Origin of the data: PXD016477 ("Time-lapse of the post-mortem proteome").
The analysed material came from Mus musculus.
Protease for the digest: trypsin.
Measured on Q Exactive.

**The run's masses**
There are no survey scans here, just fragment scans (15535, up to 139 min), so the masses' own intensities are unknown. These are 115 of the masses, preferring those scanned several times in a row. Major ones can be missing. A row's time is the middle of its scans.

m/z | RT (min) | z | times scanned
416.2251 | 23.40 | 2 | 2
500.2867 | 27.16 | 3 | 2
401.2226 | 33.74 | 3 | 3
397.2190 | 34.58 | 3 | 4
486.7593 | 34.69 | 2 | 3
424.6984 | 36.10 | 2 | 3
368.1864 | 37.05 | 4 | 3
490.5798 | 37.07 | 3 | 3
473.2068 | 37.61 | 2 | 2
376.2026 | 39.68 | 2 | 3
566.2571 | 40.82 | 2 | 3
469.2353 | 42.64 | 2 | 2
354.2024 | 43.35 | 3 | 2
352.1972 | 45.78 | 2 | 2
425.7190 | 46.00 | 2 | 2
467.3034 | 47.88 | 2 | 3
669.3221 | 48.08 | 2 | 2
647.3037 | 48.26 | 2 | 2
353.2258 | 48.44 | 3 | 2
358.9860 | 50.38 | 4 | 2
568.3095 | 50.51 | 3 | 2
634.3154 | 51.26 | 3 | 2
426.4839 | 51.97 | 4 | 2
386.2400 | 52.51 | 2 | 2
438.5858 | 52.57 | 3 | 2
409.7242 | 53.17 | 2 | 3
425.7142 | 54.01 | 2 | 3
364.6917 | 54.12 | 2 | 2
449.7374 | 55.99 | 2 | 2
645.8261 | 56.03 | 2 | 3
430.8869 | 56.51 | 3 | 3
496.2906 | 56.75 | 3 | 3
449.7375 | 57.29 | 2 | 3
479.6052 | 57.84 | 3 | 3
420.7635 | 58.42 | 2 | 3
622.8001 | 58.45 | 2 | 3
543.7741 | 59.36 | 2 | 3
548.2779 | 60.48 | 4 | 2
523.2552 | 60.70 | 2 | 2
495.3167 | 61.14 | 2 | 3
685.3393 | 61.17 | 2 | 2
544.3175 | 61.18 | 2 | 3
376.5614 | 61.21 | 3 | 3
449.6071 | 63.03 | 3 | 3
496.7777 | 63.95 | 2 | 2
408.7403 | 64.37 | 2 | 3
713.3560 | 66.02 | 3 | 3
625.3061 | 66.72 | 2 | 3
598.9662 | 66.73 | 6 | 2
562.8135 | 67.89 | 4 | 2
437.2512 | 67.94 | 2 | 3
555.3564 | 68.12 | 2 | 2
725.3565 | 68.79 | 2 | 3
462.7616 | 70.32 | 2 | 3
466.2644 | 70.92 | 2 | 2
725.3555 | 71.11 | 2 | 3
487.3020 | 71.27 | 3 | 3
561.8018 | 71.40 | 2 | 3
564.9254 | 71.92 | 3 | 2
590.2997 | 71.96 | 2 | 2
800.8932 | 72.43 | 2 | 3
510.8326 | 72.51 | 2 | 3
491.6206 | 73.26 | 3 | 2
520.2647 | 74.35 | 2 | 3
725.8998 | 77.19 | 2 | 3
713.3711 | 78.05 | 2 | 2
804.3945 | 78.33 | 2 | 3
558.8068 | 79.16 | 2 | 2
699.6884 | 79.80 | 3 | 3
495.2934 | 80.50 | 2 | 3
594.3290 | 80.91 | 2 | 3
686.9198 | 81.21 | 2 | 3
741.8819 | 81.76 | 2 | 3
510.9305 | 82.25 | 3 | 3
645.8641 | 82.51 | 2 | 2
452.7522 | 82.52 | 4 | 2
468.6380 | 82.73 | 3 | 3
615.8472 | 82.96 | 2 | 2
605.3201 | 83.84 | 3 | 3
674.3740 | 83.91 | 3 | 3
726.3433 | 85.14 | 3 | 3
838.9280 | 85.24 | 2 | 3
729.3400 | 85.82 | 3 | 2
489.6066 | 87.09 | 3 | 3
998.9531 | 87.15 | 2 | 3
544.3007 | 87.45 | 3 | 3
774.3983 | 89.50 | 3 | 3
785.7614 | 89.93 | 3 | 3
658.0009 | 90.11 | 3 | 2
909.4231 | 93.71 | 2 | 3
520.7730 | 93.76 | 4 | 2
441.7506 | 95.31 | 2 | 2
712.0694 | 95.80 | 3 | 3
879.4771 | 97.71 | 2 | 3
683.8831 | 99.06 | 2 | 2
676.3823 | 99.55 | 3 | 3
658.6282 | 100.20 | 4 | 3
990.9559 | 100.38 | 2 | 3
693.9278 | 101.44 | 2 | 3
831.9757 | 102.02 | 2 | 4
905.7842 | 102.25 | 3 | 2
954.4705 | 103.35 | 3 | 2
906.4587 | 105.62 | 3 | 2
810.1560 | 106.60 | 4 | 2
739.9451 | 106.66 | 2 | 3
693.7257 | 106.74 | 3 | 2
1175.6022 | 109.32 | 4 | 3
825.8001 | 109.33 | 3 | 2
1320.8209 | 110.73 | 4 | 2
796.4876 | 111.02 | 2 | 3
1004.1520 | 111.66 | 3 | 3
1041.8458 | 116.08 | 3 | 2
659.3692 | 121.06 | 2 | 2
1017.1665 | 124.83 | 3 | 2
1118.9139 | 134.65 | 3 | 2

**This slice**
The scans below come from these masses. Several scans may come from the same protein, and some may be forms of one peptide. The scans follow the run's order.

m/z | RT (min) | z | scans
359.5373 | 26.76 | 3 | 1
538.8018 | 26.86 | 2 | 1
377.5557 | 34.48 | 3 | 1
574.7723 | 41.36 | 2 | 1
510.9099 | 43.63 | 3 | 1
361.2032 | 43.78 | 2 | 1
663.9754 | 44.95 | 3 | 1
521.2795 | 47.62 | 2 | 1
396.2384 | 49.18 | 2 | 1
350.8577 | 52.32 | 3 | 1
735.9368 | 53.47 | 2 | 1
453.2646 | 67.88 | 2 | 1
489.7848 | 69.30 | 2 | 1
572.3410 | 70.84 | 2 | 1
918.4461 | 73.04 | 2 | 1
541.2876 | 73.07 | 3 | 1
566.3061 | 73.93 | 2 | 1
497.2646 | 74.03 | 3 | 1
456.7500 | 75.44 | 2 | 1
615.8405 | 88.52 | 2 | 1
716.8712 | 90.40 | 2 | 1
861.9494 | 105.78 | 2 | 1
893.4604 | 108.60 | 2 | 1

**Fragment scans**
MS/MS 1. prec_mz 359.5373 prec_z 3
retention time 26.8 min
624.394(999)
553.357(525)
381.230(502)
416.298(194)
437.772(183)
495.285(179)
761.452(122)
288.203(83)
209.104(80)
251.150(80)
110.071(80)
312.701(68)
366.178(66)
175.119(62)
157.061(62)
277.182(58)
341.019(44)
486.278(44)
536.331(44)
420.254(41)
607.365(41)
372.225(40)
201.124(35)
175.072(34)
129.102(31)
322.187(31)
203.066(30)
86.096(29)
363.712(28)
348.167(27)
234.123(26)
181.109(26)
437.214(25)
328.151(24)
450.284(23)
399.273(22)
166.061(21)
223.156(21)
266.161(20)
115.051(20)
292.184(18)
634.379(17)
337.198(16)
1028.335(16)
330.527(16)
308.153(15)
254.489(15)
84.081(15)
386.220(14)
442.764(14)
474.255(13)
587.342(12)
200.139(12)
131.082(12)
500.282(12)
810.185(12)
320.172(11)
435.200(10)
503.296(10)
Annotated peaks: {"553.357": "y(4)+", "277.182": "y(4)++", "624.394": "y(5)+", "312.701": "y(5)++", "761.452": "y(6)+", "381.230": "y(6)++", "254.489": "y(6)+++", "437.772": "y(7)++", "292.184": "y(7)+++", "495.285": "y(8)++", "330.527": "y(8)+++", "203.066": "b(2)+", "129.102": "y(1)-H2O+", "536.331": "y(4)-NH3+", "607.365": "y(5)-NH3+", "486.278": "y(8)-H2O++", "435.200": "b(4)-H2O+", "175.072": "a(2)+", "181.109": "int(HA-CO)", "209.104": "int(HA)", "223.156": "int(LH-CO)", "251.150": "int(LH)", "322.187": "int(LHA)", "366.178": "int(DLH)", "437.214": "int(DLHA)", "84.081": "imm(K-NH3)", "86.096": "imm(L/I)", "110.071": "imm(H)"}
Likeliest peptide: SDLHALHRK
Estimated confidence: 60%
Runners-up: SDHLALHRK (10%)
The order of two neighbouring residues is in doubt.

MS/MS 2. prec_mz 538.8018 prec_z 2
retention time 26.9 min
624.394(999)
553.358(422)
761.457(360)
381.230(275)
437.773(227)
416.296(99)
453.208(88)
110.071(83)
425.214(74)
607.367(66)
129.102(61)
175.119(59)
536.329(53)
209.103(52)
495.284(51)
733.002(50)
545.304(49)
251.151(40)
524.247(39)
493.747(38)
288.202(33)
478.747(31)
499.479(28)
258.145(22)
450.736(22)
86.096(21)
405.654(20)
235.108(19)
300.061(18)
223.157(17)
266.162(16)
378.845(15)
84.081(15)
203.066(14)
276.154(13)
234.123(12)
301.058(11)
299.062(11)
Annotated peaks: {"553.358": "y(4)+", "624.394": "y(5)+", "437.773": "y(7)++", "495.284": "y(8)++", "203.066": "b(2)+", "453.208": "b(4)+", "524.247": "b(5)+", "129.102": "y(1)-H2O+", "536.329": "y(4)-NH3+", "607.367": "y(5)-NH3+", "425.214": "a(4)+", "223.157": "int(HL-CO)", "251.151": "int(HL)", "84.081": "imm(K-NH3)", "86.096": "imm(L/I)", "110.071": "imm(H)"}
Likeliest peptide: SDHLALHRK
Estimated confidence: 55%
Runners-up: SDLHALHRK (30%)
The order of two neighbouring residues is in doubt.
From: Krueppel-like factor 3 (Klf3, Q60980), if the peptide is right

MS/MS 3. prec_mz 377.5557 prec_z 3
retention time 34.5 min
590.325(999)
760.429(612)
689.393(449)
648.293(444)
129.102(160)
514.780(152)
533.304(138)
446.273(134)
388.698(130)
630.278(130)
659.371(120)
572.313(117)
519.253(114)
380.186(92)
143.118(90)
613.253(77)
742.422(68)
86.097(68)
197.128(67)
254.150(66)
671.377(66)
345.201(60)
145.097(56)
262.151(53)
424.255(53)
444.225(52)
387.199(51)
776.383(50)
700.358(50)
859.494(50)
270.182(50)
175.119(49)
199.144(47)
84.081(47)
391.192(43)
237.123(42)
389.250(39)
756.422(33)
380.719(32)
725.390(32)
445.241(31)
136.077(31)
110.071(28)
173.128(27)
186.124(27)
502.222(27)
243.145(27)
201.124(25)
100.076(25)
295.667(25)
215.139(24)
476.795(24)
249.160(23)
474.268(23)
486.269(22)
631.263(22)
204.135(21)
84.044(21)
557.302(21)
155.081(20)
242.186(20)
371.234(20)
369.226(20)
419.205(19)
Annotated peaks: {"204.135": "y(2)+", "389.250": "y(4)+", "446.273": "y(5)+", "533.304": "y(6)+", "590.325": "y(7)+", "295.667": "y(7)++", "689.393": "y(8)+", "345.201": "y(8)++", "760.429": "y(9)+", "380.719": "y(9)++", "859.494": "y(10)+", "371.234": "b(4)+", "129.102": "y(1)-H2O+", "186.124": "y(2)-H2O+", "572.313": "y(7)-H2O+", "671.377": "y(8)-H2O+", "155.081": "b(2)-H2O+", "254.150": "b(3)-H2O+", "424.255": "b(5)-H2O+", "145.097": "a(2)+", "173.128": "int(TV-CO)", "199.144": "int(VV)", "201.124": "int(TV)", "243.145": "int(GGK)", "270.182": "int(VVA)", "84.081": "imm(K-NH3)"}
Likeliest peptide: ATVVAVGSGGKGK
Estimated confidence: 99%
Runners-up: none
From: 10 kDa heat shock protein, mitochondrial (Hspe1, Q64433)

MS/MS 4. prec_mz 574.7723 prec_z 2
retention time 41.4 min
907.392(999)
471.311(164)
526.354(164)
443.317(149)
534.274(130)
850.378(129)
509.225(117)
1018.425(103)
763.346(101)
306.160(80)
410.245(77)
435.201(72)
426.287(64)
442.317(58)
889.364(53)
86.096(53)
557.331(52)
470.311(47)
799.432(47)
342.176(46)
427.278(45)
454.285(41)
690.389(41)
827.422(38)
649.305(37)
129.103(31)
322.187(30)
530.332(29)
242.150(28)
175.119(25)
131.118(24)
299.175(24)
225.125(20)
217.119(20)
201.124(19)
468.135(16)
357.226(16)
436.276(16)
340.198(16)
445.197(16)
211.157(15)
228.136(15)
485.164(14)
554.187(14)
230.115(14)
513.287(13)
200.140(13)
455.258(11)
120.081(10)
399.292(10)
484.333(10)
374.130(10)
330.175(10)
Annotated peaks: none made
Likeliest peptide: no confident match

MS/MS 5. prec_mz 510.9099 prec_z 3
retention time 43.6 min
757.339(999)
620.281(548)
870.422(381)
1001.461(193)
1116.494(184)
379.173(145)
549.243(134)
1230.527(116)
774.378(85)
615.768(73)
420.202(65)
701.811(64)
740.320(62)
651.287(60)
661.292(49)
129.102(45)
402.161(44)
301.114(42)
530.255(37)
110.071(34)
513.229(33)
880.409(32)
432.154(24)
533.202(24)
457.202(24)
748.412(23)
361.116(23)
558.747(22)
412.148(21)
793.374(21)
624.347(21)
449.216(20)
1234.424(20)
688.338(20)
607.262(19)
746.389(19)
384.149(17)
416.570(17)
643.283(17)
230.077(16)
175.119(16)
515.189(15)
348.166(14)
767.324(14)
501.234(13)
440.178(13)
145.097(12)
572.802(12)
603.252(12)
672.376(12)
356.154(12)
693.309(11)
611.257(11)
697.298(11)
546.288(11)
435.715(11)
Annotated peaks: {"175.119": "y(1)+", "420.202": "y(3)+", "549.243": "y(4)+", "620.281": "y(5)+", "757.339": "y(6)+", "379.173": "y(6)++", "870.422": "y(7)+", "435.715": "y(7)++", "1001.461": "y(8)+", "501.234": "y(8)++", "1116.494": "y(9)+", "558.747": "y(9)++", "1230.527": "y(10)+", "615.768": "y(10)++", "651.287": "y(11)++", "701.811": "y(12)++", "530.255": "b(5)+", "661.292": "b(6)+", "774.378": "b(7)+", "603.252": "y(5)-NH3+", "607.262": "y(10)-NH3++", "513.229": "b(5)-NH3+", "643.283": "b(6)-H2O+", "746.389": "a(7)+", "230.077": "int(ND)", "301.114": "int(AND)", "361.116": "int(NDM)", "402.161": "int(TAND)", "432.154": "int(ANDM)", "110.071": "imm(H)"}
Likeliest peptide: KTANDMIHAENMR
Estimated confidence: 99%
Runners-up: none
From: Moesin (Msn, P26041)

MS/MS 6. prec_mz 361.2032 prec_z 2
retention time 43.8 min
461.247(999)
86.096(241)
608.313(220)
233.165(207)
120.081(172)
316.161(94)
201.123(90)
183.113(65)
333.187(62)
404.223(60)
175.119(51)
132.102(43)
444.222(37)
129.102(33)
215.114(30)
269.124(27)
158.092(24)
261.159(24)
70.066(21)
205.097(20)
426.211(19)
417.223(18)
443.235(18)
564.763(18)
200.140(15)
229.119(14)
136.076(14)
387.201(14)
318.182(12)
Annotated peaks: {"175.119": "y(1)+", "333.187": "y(3)+", "404.223": "y(4)+", "461.247": "y(5)+", "608.313": "y(6)+", "261.159": "b(2)+", "318.182": "b(3)+", "158.092": "y(1)-NH3+", "215.114": "y(2)-NH3+", "316.161": "y(3)-NH3+", "387.201": "y(4)-NH3+", "443.235": "y(5)-H2O+", "444.222": "y(5)-NH3+", "233.165": "a(2)+", "205.097": "int(FG)", "86.096": "imm(L/I)", "120.081": "imm(F)"}
Likeliest peptide: IFGATGR
Estimated confidence: 99%
Runners-up: none
From: Flavin reductase (NADPH) (Blvrb, Q923D2)

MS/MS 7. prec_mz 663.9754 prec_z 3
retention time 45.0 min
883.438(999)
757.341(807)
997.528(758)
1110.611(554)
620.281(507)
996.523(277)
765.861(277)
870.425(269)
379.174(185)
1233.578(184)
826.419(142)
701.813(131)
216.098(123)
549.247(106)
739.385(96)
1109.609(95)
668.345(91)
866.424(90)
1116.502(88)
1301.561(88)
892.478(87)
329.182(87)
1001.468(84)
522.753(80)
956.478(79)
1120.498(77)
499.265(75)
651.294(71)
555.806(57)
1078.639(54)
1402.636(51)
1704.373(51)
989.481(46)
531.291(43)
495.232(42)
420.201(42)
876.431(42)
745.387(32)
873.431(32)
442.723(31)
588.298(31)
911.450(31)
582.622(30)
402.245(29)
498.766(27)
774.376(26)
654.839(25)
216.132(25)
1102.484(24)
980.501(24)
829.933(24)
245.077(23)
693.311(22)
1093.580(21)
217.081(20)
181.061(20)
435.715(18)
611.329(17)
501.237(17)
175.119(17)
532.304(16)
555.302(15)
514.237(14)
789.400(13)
Relative to scan 5, the neutral mass is about 459.20 Da heavier. The peaks in common include that scan's y(6)++, y(7)+, y(7)++, y(8)+, y(8)++, y(9)+, y(11)++ and y(12)++. Shifted by that mass: scan 5's b(6)+ to 1120.498 (b(10)+ here), b(7)+ to 1233.578 (b(11)+ here).
Annotated peaks: {"175.119": "y(1)+", "420.201": "y(3)+", "549.247": "y(4)+", "620.281": "y(5)+", "757.341": "y(6)+", "379.174": "y(6)++", "870.425": "y(7)+", "435.715": "y(7)++", "1001.468": "y(8)+", "501.237": "y(8)++", "1116.502": "y(9)+", "1301.561": "y(11)+", "651.294": "y(11)++", "1402.636": "y(12)+", "701.813": "y(12)++", "765.861": "y(13)++", "873.431": "y(15)++", "582.622": "y(15)+++", "245.077": "b(2)+", "588.298": "b(5)+", "495.232": "b(9)++", "1120.498": "b(10)+", "1233.578": "b(11)+", "1102.484": "b(10)-H2O+", "217.081": "a(2)+", "216.132": "int(SK)"}
Likeliest peptide: DESKKTANDMIHAENMR
Estimated confidence: 99%
Runners-up: none
From: Moesin (Msn, P26041)

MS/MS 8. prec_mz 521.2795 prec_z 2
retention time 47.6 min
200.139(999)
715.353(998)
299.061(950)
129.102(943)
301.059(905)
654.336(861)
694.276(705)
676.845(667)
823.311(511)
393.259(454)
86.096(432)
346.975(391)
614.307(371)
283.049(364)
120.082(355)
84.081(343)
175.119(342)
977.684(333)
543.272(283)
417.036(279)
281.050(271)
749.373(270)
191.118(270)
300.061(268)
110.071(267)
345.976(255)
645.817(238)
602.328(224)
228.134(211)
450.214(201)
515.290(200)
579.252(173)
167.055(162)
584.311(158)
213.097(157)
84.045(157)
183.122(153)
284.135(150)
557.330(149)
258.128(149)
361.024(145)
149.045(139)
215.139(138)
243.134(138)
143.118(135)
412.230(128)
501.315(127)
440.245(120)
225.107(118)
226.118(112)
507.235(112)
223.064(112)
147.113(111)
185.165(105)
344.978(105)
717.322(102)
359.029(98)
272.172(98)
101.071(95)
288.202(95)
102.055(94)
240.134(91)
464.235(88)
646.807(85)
Annotated peaks: {"213.097": "y(2)+", "284.135": "y(3)+", "412.230": "y(4)+", "543.272": "y(5)+", "614.307": "y(6)+", "715.353": "y(7)+", "228.134": "b(2)+", "200.139": "a(2)+", "84.081": "imm(K-NH3)", "86.096": "imm(L/I)", "110.071": "imm(H)"}
Likeliest peptide: NIVTAMKAHG
Estimated confidence: 99%
Runners-up: none
From: Flavin reductase (NADPH) (Blvrb, Q923D2)

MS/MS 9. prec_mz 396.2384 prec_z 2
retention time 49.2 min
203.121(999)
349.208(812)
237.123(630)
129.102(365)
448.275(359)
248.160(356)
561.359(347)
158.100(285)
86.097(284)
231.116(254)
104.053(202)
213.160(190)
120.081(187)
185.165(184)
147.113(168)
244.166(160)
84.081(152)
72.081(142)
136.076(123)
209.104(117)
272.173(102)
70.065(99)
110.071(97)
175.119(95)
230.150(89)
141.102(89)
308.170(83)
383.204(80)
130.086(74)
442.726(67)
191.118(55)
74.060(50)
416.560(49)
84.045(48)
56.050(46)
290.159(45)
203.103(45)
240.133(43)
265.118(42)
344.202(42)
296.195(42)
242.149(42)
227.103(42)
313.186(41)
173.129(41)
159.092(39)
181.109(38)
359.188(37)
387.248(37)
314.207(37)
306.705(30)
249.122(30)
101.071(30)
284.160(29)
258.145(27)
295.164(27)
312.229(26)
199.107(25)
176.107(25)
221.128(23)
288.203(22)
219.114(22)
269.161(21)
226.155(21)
Annotated peaks: {"147.113": "y(1)+", "248.160": "y(2)+", "349.208": "y(3)+", "448.275": "y(4)+", "561.359": "y(5)+", "231.116": "b(2)+", "344.202": "b(3)+", "129.102": "y(1)-H2O+", "130.086": "y(1)-NH3+", "230.150": "y(2)-H2O+", "203.121": "a(2)+", "185.165": "int(VI-CO)", "203.103": "int(TT)", "213.160": "int(VI)", "296.195": "int(IVT-H2O)", "312.229": "int(VIV)", "314.207": "int(IVT)", "72.081": "imm(V)", "74.060": "imm(T)", "84.081": "imm(K-NH3)", "86.097": "imm(L/I)", "104.053": "imm(M)"}
Likeliest peptide: MVIVTTK
Estimated confidence: 95%
Runners-up: none
From: C-X-C motif chemokine 14 (Cxcl14, Q9WUQ5)

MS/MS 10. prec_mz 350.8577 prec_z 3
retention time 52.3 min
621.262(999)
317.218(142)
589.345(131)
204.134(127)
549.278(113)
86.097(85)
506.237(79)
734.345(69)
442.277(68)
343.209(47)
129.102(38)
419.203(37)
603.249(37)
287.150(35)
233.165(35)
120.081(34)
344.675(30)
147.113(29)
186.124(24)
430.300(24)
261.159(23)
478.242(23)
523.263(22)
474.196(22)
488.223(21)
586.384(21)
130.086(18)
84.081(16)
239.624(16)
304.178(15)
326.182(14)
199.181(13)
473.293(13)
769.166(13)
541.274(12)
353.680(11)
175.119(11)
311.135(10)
Annotated peaks: {"147.113": "y(1)+", "204.134": "y(2)+", "317.218": "y(3)+", "430.300": "y(4)+", "304.178": "b(2)+", "419.203": "b(3)+", "506.237": "b(4)+", "621.262": "b(5)+", "311.135": "b(5)++", "734.345": "b(6)+", "129.102": "y(1)-H2O+", "130.086": "y(1)-NH3+", "186.124": "y(2)-H2O+", "287.150": "b(2)-NH3+", "488.223": "b(4)-H2O+", "603.249": "b(5)-H2O+", "478.242": "a(4)+", "474.196": "int(RDSD)", "84.081": "imm(K-NH3)", "86.097": "imm(L/I)", "120.081": "imm(F)"}
Likeliest peptide: FRDSDILGK
Estimated confidence: 99%
Runners-up: none
From: 10 kDa heat shock protein, mitochondrial (Hspe1, Q64433)

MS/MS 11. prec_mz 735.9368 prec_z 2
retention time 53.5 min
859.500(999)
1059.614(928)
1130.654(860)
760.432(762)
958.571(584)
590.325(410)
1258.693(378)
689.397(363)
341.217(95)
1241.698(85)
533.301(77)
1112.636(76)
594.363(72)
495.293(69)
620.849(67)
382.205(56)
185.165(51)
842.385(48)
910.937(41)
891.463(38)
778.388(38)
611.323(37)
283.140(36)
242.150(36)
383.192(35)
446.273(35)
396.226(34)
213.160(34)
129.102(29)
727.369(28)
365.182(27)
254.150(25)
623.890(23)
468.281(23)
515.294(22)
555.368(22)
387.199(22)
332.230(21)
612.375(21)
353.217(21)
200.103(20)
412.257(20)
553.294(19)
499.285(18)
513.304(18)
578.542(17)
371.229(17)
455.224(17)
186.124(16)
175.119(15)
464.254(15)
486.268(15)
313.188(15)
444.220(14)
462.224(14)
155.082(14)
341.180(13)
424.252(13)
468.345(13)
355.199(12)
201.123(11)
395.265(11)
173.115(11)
Against scan 3, this peptide measures about 340.21 Da heavier. Shared peaks include scan 3's y(5)+, y(6)+, y(7)+, y(8)+, y(9)+ and y(10)+.
Annotated peaks: {"332.230": "y(3)+", "446.273": "y(5)+", "533.301": "y(6)+", "590.325": "y(7)+", "689.397": "y(8)+", "760.432": "y(9)+", "859.500": "y(10)+", "958.571": "y(11)+", "1059.614": "y(12)+", "1130.654": "y(13)+", "213.160": "b(2)+", "341.217": "b(3)+", "412.257": "b(4)+", "513.304": "b(5)+", "612.375": "b(6)+", "129.102": "y(1)-H2O+", "186.124": "y(2)-H2O+", "515.294": "y(6)-H2O+", "1112.636": "y(13)-H2O+", "1241.698": "y(14)-NH3+", "620.849": "y(14)-H2O++", "495.293": "b(5)-H2O+", "594.363": "b(6)-H2O+", "185.165": "a(2)+", "200.103": "int(QA)", "201.123": "int(TV)", "242.150": "int(LQ)", "313.188": "int(LQA)", "371.229": "int(ATVV)"}
Likeliest peptide: VLQATVVAVGSGGKGK
Estimated confidence: 99%
Runners-up: none
From: 10 kDa heat shock protein, mitochondrial (Hspe1, Q64433)

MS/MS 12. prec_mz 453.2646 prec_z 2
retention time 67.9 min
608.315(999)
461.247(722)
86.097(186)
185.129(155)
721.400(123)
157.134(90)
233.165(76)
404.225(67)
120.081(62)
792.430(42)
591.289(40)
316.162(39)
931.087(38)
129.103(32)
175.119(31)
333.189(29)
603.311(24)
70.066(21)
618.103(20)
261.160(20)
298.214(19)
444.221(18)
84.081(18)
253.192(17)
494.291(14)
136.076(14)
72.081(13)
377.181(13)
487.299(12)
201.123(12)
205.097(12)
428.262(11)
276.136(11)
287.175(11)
Compared with scan 6, this peptide measures about 184.12 Da heavier. Recurring here: that scan's y(1)+, y(3)+, y(4)+, y(5)+ and y(6)+.
Annotated peaks: {"175.119": "y(1)+", "333.189": "y(3)+", "404.225": "y(4)+", "461.247": "y(5)+", "608.315": "y(6)+", "721.400": "y(7)+", "792.430": "y(8)+", "185.129": "b(2)+", "298.214": "b(3)+", "316.162": "y(3)-NH3+", "444.221": "y(5)-NH3+", "591.289": "y(6)-NH3+", "157.134": "a(2)+", "205.097": "int(FG)", "233.165": "int(IF-CO)", "261.160": "int(IF)", "276.136": "int(FGA)", "377.181": "int(FGAT)", "86.097": "imm(L/I)", "120.081": "imm(F)"}
Likeliest peptide: IAIFGATGR
Estimated confidence: 99%
Runners-up: none
From: Flavin reductase (NADPH) (Blvrb, Q923D2)

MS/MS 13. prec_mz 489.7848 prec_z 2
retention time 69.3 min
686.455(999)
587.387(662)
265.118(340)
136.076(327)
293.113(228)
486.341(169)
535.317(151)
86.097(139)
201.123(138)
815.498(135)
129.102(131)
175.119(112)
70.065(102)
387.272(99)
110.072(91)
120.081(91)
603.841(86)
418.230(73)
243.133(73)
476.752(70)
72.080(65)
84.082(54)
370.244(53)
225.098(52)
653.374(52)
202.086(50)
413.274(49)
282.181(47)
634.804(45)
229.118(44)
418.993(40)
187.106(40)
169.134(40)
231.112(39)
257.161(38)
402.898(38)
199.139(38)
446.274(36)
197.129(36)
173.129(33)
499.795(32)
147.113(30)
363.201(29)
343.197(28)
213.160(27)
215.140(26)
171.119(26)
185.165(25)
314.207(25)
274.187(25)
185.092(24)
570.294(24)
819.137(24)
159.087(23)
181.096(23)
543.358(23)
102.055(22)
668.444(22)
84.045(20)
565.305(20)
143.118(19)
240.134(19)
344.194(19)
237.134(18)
Annotated peaks: {"175.119": "y(1)+", "274.187": "y(2)+", "387.272": "y(3)+", "486.341": "y(4)+", "587.387": "y(5)+", "686.455": "y(6)+", "815.498": "y(7)+", "293.113": "b(2)+", "257.161": "y(2)-NH3+", "370.244": "y(3)-NH3+", "668.444": "y(6)-H2O+", "265.118": "a(2)+", "173.129": "int(VT-CO)", "185.165": "int(VL-CO)", "201.123": "int(VT)", "213.160": "int(VL)", "229.118": "int(EV)", "314.207": "int(TVL)", "413.274": "int(VTVL)", "72.080": "imm(V)", "84.045": "imm(E-H2O)", "86.097": "imm(L/I)", "102.055": "imm(E)", "136.076": "imm(Y)"}
Likeliest peptide: YEVTVLVR
Estimated confidence: 99%
Runners-up: none
From: Flavin reductase (NADPH) (Blvrb, Q923D2)

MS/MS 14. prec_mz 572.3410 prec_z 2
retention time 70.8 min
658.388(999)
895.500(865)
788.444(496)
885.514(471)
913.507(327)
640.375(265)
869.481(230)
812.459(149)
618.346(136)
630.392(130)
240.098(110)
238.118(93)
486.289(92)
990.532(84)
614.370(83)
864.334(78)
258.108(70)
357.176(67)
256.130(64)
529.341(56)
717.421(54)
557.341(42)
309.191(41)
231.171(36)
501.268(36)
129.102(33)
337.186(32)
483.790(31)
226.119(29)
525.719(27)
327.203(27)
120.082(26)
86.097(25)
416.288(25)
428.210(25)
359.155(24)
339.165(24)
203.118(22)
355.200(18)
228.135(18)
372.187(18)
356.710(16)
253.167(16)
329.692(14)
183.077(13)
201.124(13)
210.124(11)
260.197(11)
Annotated peaks: none made
Likeliest peptide: unassigned

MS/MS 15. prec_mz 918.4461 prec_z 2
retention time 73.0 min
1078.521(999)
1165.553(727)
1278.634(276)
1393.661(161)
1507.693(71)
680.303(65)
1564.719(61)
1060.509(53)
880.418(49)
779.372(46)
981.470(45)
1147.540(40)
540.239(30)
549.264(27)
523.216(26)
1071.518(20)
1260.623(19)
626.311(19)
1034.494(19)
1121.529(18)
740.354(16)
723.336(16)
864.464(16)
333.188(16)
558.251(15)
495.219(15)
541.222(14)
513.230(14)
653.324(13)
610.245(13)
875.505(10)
Annotated peaks: {"333.188": "y(3)+", "549.264": "y(5)+", "680.303": "y(6)+", "779.372": "y(7)+", "880.418": "y(8)+", "981.470": "y(9)+", "1078.521": "y(10)+", "1165.553": "y(11)+", "1278.634": "y(12)+", "1393.661": "y(13)+", "1507.693": "y(14)+", "1564.719": "y(15)+", "558.251": "b(6)+", "1060.509": "y(10)-H2O+", "1147.540": "y(11)-H2O+", "1260.623": "y(12)-H2O+", "540.239": "b(6)-H2O+", "541.222": "b(6)-NH3+", "653.324": "b(7)-H2O+", "740.354": "b(8)-H2O+"}
Likeliest peptide: LGTGNDLSPTTVMSEGTR
Estimated confidence: 99%
Runners-up: none
From: Flavin reductase (NADPH) (Blvrb, Q923D2)

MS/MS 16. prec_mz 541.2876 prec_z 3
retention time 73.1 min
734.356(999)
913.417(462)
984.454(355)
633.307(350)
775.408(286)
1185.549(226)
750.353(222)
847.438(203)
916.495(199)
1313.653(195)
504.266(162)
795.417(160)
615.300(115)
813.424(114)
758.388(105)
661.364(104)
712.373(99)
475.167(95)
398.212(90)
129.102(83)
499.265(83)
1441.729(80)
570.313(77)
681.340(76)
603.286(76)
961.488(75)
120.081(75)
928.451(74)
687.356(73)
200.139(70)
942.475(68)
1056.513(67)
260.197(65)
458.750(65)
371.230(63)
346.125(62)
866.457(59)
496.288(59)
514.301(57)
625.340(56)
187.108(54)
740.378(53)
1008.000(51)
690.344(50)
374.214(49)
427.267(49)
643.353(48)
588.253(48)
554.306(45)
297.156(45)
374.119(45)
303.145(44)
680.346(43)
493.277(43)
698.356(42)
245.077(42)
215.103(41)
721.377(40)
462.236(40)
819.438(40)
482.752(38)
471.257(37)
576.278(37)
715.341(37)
Annotated peaks: {"260.197": "y(2)+", "504.266": "y(4)+", "633.307": "y(5)+", "734.356": "y(6)+", "847.438": "y(7)+", "961.488": "y(8)+", "200.139": "b(2)+", "427.267": "b(4)+", "514.301": "b(5)+", "661.364": "b(6)+", "775.408": "b(7)+", "129.102": "y(1)-H2O+", "371.230": "y(3)-H2O+", "615.300": "y(5)-H2O+", "297.156": "b(3)-NH3+", "496.288": "b(5)-H2O+", "643.353": "b(6)-H2O+", "758.388": "b(7)-NH3+", "245.077": "int(ED)", "346.125": "int(TED)", "374.119": "int(EDE)", "462.236": "int(NLSF)", "475.167": "int(TEDE)", "120.081": "imm(F)"}
Likeliest peptide: AKNLSFNITEDELK
Estimated confidence: 99%
Runners-up: none
From: Nucleolin (Ncl, P09405)

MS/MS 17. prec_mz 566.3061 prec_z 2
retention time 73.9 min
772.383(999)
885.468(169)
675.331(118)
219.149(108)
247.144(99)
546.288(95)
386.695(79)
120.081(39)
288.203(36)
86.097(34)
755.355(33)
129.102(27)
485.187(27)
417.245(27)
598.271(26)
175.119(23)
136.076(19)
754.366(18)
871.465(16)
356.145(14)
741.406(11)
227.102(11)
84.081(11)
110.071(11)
Annotated peaks: {"175.119": "y(1)+", "288.203": "y(2)+", "417.245": "y(3)+", "546.288": "y(4)+", "675.331": "y(5)+", "772.383": "y(6)+", "386.695": "y(6)++", "885.468": "y(7)+", "247.144": "b(2)+", "754.366": "y(6)-H2O+", "755.355": "y(6)-NH3+", "219.149": "a(2)+", "227.102": "int(PE)", "356.145": "int(PEE)", "485.187": "int(PEEE)", "598.271": "int(PEEEL)", "86.097": "imm(L/I)", "120.081": "imm(F)"}
Likeliest peptide: VFIPEEELR
Estimated confidence: 99%
Runners-up: none
From: Myomesin-1 (Myom1, Q62234)

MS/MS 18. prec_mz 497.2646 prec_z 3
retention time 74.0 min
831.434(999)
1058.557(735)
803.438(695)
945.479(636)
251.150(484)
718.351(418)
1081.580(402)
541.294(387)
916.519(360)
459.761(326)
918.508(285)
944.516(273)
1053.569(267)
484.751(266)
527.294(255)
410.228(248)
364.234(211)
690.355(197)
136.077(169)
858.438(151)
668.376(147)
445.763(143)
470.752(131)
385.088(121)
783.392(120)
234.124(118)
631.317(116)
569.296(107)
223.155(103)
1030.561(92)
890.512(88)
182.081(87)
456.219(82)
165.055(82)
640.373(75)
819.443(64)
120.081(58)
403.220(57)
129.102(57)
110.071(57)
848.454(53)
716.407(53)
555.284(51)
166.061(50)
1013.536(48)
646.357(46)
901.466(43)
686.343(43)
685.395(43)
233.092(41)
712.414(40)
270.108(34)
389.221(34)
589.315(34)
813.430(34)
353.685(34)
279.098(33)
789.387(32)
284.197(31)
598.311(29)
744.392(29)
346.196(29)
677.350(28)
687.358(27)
Annotated peaks: none made
Likeliest peptide: unassigned

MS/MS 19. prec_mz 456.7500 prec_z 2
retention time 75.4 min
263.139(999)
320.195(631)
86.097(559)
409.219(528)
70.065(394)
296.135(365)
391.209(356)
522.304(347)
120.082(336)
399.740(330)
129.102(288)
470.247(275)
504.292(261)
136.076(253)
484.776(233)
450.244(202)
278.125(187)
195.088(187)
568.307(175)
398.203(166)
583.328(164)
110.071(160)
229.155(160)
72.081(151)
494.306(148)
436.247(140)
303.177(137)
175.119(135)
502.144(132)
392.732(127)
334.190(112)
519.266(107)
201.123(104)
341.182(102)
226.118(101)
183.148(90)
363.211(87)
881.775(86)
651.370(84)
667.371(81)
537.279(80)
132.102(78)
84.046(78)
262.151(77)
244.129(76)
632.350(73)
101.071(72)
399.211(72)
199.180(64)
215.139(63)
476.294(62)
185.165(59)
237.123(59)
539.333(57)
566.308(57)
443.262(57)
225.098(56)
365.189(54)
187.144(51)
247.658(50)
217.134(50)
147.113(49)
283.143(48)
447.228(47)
Annotated peaks: none made
Likeliest peptide: unidentified

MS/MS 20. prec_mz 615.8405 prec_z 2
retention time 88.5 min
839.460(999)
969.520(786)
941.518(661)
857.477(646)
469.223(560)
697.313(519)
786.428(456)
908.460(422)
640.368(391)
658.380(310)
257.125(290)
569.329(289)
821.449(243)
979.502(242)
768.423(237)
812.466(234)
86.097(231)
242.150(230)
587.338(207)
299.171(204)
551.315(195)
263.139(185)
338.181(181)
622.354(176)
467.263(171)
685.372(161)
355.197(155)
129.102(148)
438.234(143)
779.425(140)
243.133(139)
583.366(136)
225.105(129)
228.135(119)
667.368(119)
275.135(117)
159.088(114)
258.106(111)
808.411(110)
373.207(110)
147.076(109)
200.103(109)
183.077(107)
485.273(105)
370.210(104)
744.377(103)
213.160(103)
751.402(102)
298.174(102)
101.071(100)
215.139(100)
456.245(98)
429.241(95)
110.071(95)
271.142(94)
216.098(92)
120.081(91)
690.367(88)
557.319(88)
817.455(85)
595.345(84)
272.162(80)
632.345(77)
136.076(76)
Annotated peaks: {"147.076": "y(2)+", "275.135": "y(3)+", "272.162": "b(3)+", "373.207": "b(4)+", "587.338": "b(6)+", "658.380": "b(7)+", "786.428": "b(8)+", "857.477": "b(9)+", "257.125": "y(3)-H2O+", "258.106": "y(3)-NH3+", "941.518": "y(10)-H2O+", "355.197": "b(4)-H2O+", "456.245": "b(5)-H2O+", "569.329": "b(6)-H2O+", "640.368": "b(7)-H2O+", "768.423": "b(8)-H2O+", "839.460": "b(9)-H2O+", "271.142": "int(AQA)", "299.171": "int(QAV)", "370.210": "int(AQAV)", "86.097": "imm(L/I)", "101.071": "imm(Q)"}
Likeliest peptide: TGLTTLAQAVQAG
Estimated confidence: 99%
Runners-up: none
From: Flavin reductase (NADPH) (Blvrb, Q923D2)

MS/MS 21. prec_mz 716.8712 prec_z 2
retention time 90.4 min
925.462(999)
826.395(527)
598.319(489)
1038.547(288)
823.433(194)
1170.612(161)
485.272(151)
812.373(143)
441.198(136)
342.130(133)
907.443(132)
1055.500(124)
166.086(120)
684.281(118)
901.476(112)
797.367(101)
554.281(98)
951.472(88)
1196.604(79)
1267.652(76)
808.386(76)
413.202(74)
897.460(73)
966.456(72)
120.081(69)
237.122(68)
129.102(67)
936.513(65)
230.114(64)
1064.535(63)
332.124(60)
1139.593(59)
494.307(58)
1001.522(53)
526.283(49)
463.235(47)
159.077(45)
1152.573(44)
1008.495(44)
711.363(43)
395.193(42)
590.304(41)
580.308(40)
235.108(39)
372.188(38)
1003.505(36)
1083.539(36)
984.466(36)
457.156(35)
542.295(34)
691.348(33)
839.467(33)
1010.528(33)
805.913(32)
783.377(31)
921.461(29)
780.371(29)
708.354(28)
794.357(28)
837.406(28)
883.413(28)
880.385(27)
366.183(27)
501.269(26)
Annotated peaks: none made
Likeliest peptide: not identified

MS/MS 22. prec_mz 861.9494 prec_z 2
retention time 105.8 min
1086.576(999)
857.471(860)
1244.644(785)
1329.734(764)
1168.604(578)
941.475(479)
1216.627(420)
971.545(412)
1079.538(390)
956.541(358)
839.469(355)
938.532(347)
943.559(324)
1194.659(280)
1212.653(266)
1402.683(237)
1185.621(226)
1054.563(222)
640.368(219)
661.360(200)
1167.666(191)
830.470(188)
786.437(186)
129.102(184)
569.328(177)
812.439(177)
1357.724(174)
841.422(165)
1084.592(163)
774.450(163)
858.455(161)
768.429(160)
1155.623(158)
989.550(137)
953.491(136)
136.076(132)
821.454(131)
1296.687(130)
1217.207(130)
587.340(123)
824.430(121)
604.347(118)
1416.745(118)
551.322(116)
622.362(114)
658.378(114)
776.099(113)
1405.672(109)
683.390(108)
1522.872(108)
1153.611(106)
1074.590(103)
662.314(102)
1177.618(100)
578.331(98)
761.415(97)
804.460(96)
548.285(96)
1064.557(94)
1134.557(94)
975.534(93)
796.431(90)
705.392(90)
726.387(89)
Compared with scan 20, this peptide measures about 492.22 Da heavier. The peaks in common include that scan's b(6)+, b(7)+, b(8)+ and b(9)+.
Annotated peaks: {"587.340": "b(6)+", "658.378": "b(7)+", "786.437": "b(8)+", "857.471": "b(9)+", "956.541": "b(10)+", "1084.592": "b(11)+", "1155.623": "b(12)+", "1212.653": "b(13)+", "569.328": "b(6)-H2O+", "640.368": "b(7)-H2O+", "768.429": "b(8)-H2O+", "839.469": "b(9)-H2O+", "938.532": "b(10)-H2O+", "1194.659": "b(13)-H2O+", "1357.724": "b(14)-H2O+", "136.076": "imm(Y)"}
Likeliest peptide: TGLTTLAQAVQAGYEVT
Estimated confidence: 99%
Runners-up: none
From: Flavin reductase (NADPH) (Blvrb, Q923D2)

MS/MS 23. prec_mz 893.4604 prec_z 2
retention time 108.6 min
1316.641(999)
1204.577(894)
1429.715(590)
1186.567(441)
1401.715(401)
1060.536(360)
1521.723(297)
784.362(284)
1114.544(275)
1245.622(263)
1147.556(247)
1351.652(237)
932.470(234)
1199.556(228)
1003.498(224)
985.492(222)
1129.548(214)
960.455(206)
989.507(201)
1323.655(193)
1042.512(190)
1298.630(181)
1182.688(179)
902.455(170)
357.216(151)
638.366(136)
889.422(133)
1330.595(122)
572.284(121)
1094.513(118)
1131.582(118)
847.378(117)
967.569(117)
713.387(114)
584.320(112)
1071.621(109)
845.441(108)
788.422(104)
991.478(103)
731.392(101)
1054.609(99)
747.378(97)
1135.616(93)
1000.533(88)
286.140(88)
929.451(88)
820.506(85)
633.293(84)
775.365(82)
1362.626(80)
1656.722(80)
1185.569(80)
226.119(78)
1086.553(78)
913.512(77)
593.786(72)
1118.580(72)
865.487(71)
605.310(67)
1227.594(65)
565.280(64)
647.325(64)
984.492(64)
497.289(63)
Annotated peaks: none made
Likeliest peptide: no confident match

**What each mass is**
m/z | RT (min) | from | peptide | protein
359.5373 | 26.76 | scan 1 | SDLHALHRK (uncertain) | -
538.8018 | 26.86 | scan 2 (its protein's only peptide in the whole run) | SDHLALHRK (uncertain) | Klf3, if the peptide is right (rests on one peptide)
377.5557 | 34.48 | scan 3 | ATVVAVGSGGKGK | Hspe1
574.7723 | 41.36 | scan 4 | unknown | -
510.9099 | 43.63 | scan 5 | KTANDMIHAENMR | Msn
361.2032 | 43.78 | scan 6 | IFGATGR | Blvrb
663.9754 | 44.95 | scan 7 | DESKKTANDMIHAENMR | Msn
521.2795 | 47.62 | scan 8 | NIVTAMKAHG | Blvrb
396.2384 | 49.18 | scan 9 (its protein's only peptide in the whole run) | MVIVTTK | Cxcl14 (rests on one peptide)
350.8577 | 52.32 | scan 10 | FRDSDILGK | Hspe1
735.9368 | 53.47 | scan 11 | VLQATVVAVGSGGKGK | Hspe1
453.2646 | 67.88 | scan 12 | IAIFGATGR | Blvrb
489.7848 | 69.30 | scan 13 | YEVTVLVR | Blvrb
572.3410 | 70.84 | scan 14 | unknown | -
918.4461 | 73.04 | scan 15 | LGTGNDLSPTTVMSEGTR | Blvrb
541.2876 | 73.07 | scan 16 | AKNLSFNITEDELK | Ncl
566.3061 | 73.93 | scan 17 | VFIPEEELR | Myom1
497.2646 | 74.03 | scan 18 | unknown | -
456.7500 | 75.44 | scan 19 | unknown | -
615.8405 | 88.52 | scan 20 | TGLTTLAQAVQAG | Blvrb
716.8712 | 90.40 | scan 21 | unknown | -
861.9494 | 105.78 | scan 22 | TGLTTLAQAVQAGYEVT | Blvrb
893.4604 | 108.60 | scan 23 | unknown | -

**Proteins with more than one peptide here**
- Scans 3, 10 and 11: 3 peptides of 10 kDa heat shock protein, mitochondrial (Hspe1, Q64433). These scans cover residues 41-56 and 91-99 of its 102 residues.
- Scans 5 and 7: 2 peptides of Moesin (Msn, P26041). These scans cover residues 534-550 of its 577 residues.
- Scans 6, 8, 12, 13, 15, 20 and 22: 7 peptides of Flavin reductase (NADPH) (Blvrb, Q923D2). These scans cover residues 6-35 and 75-102 of its 206 residues.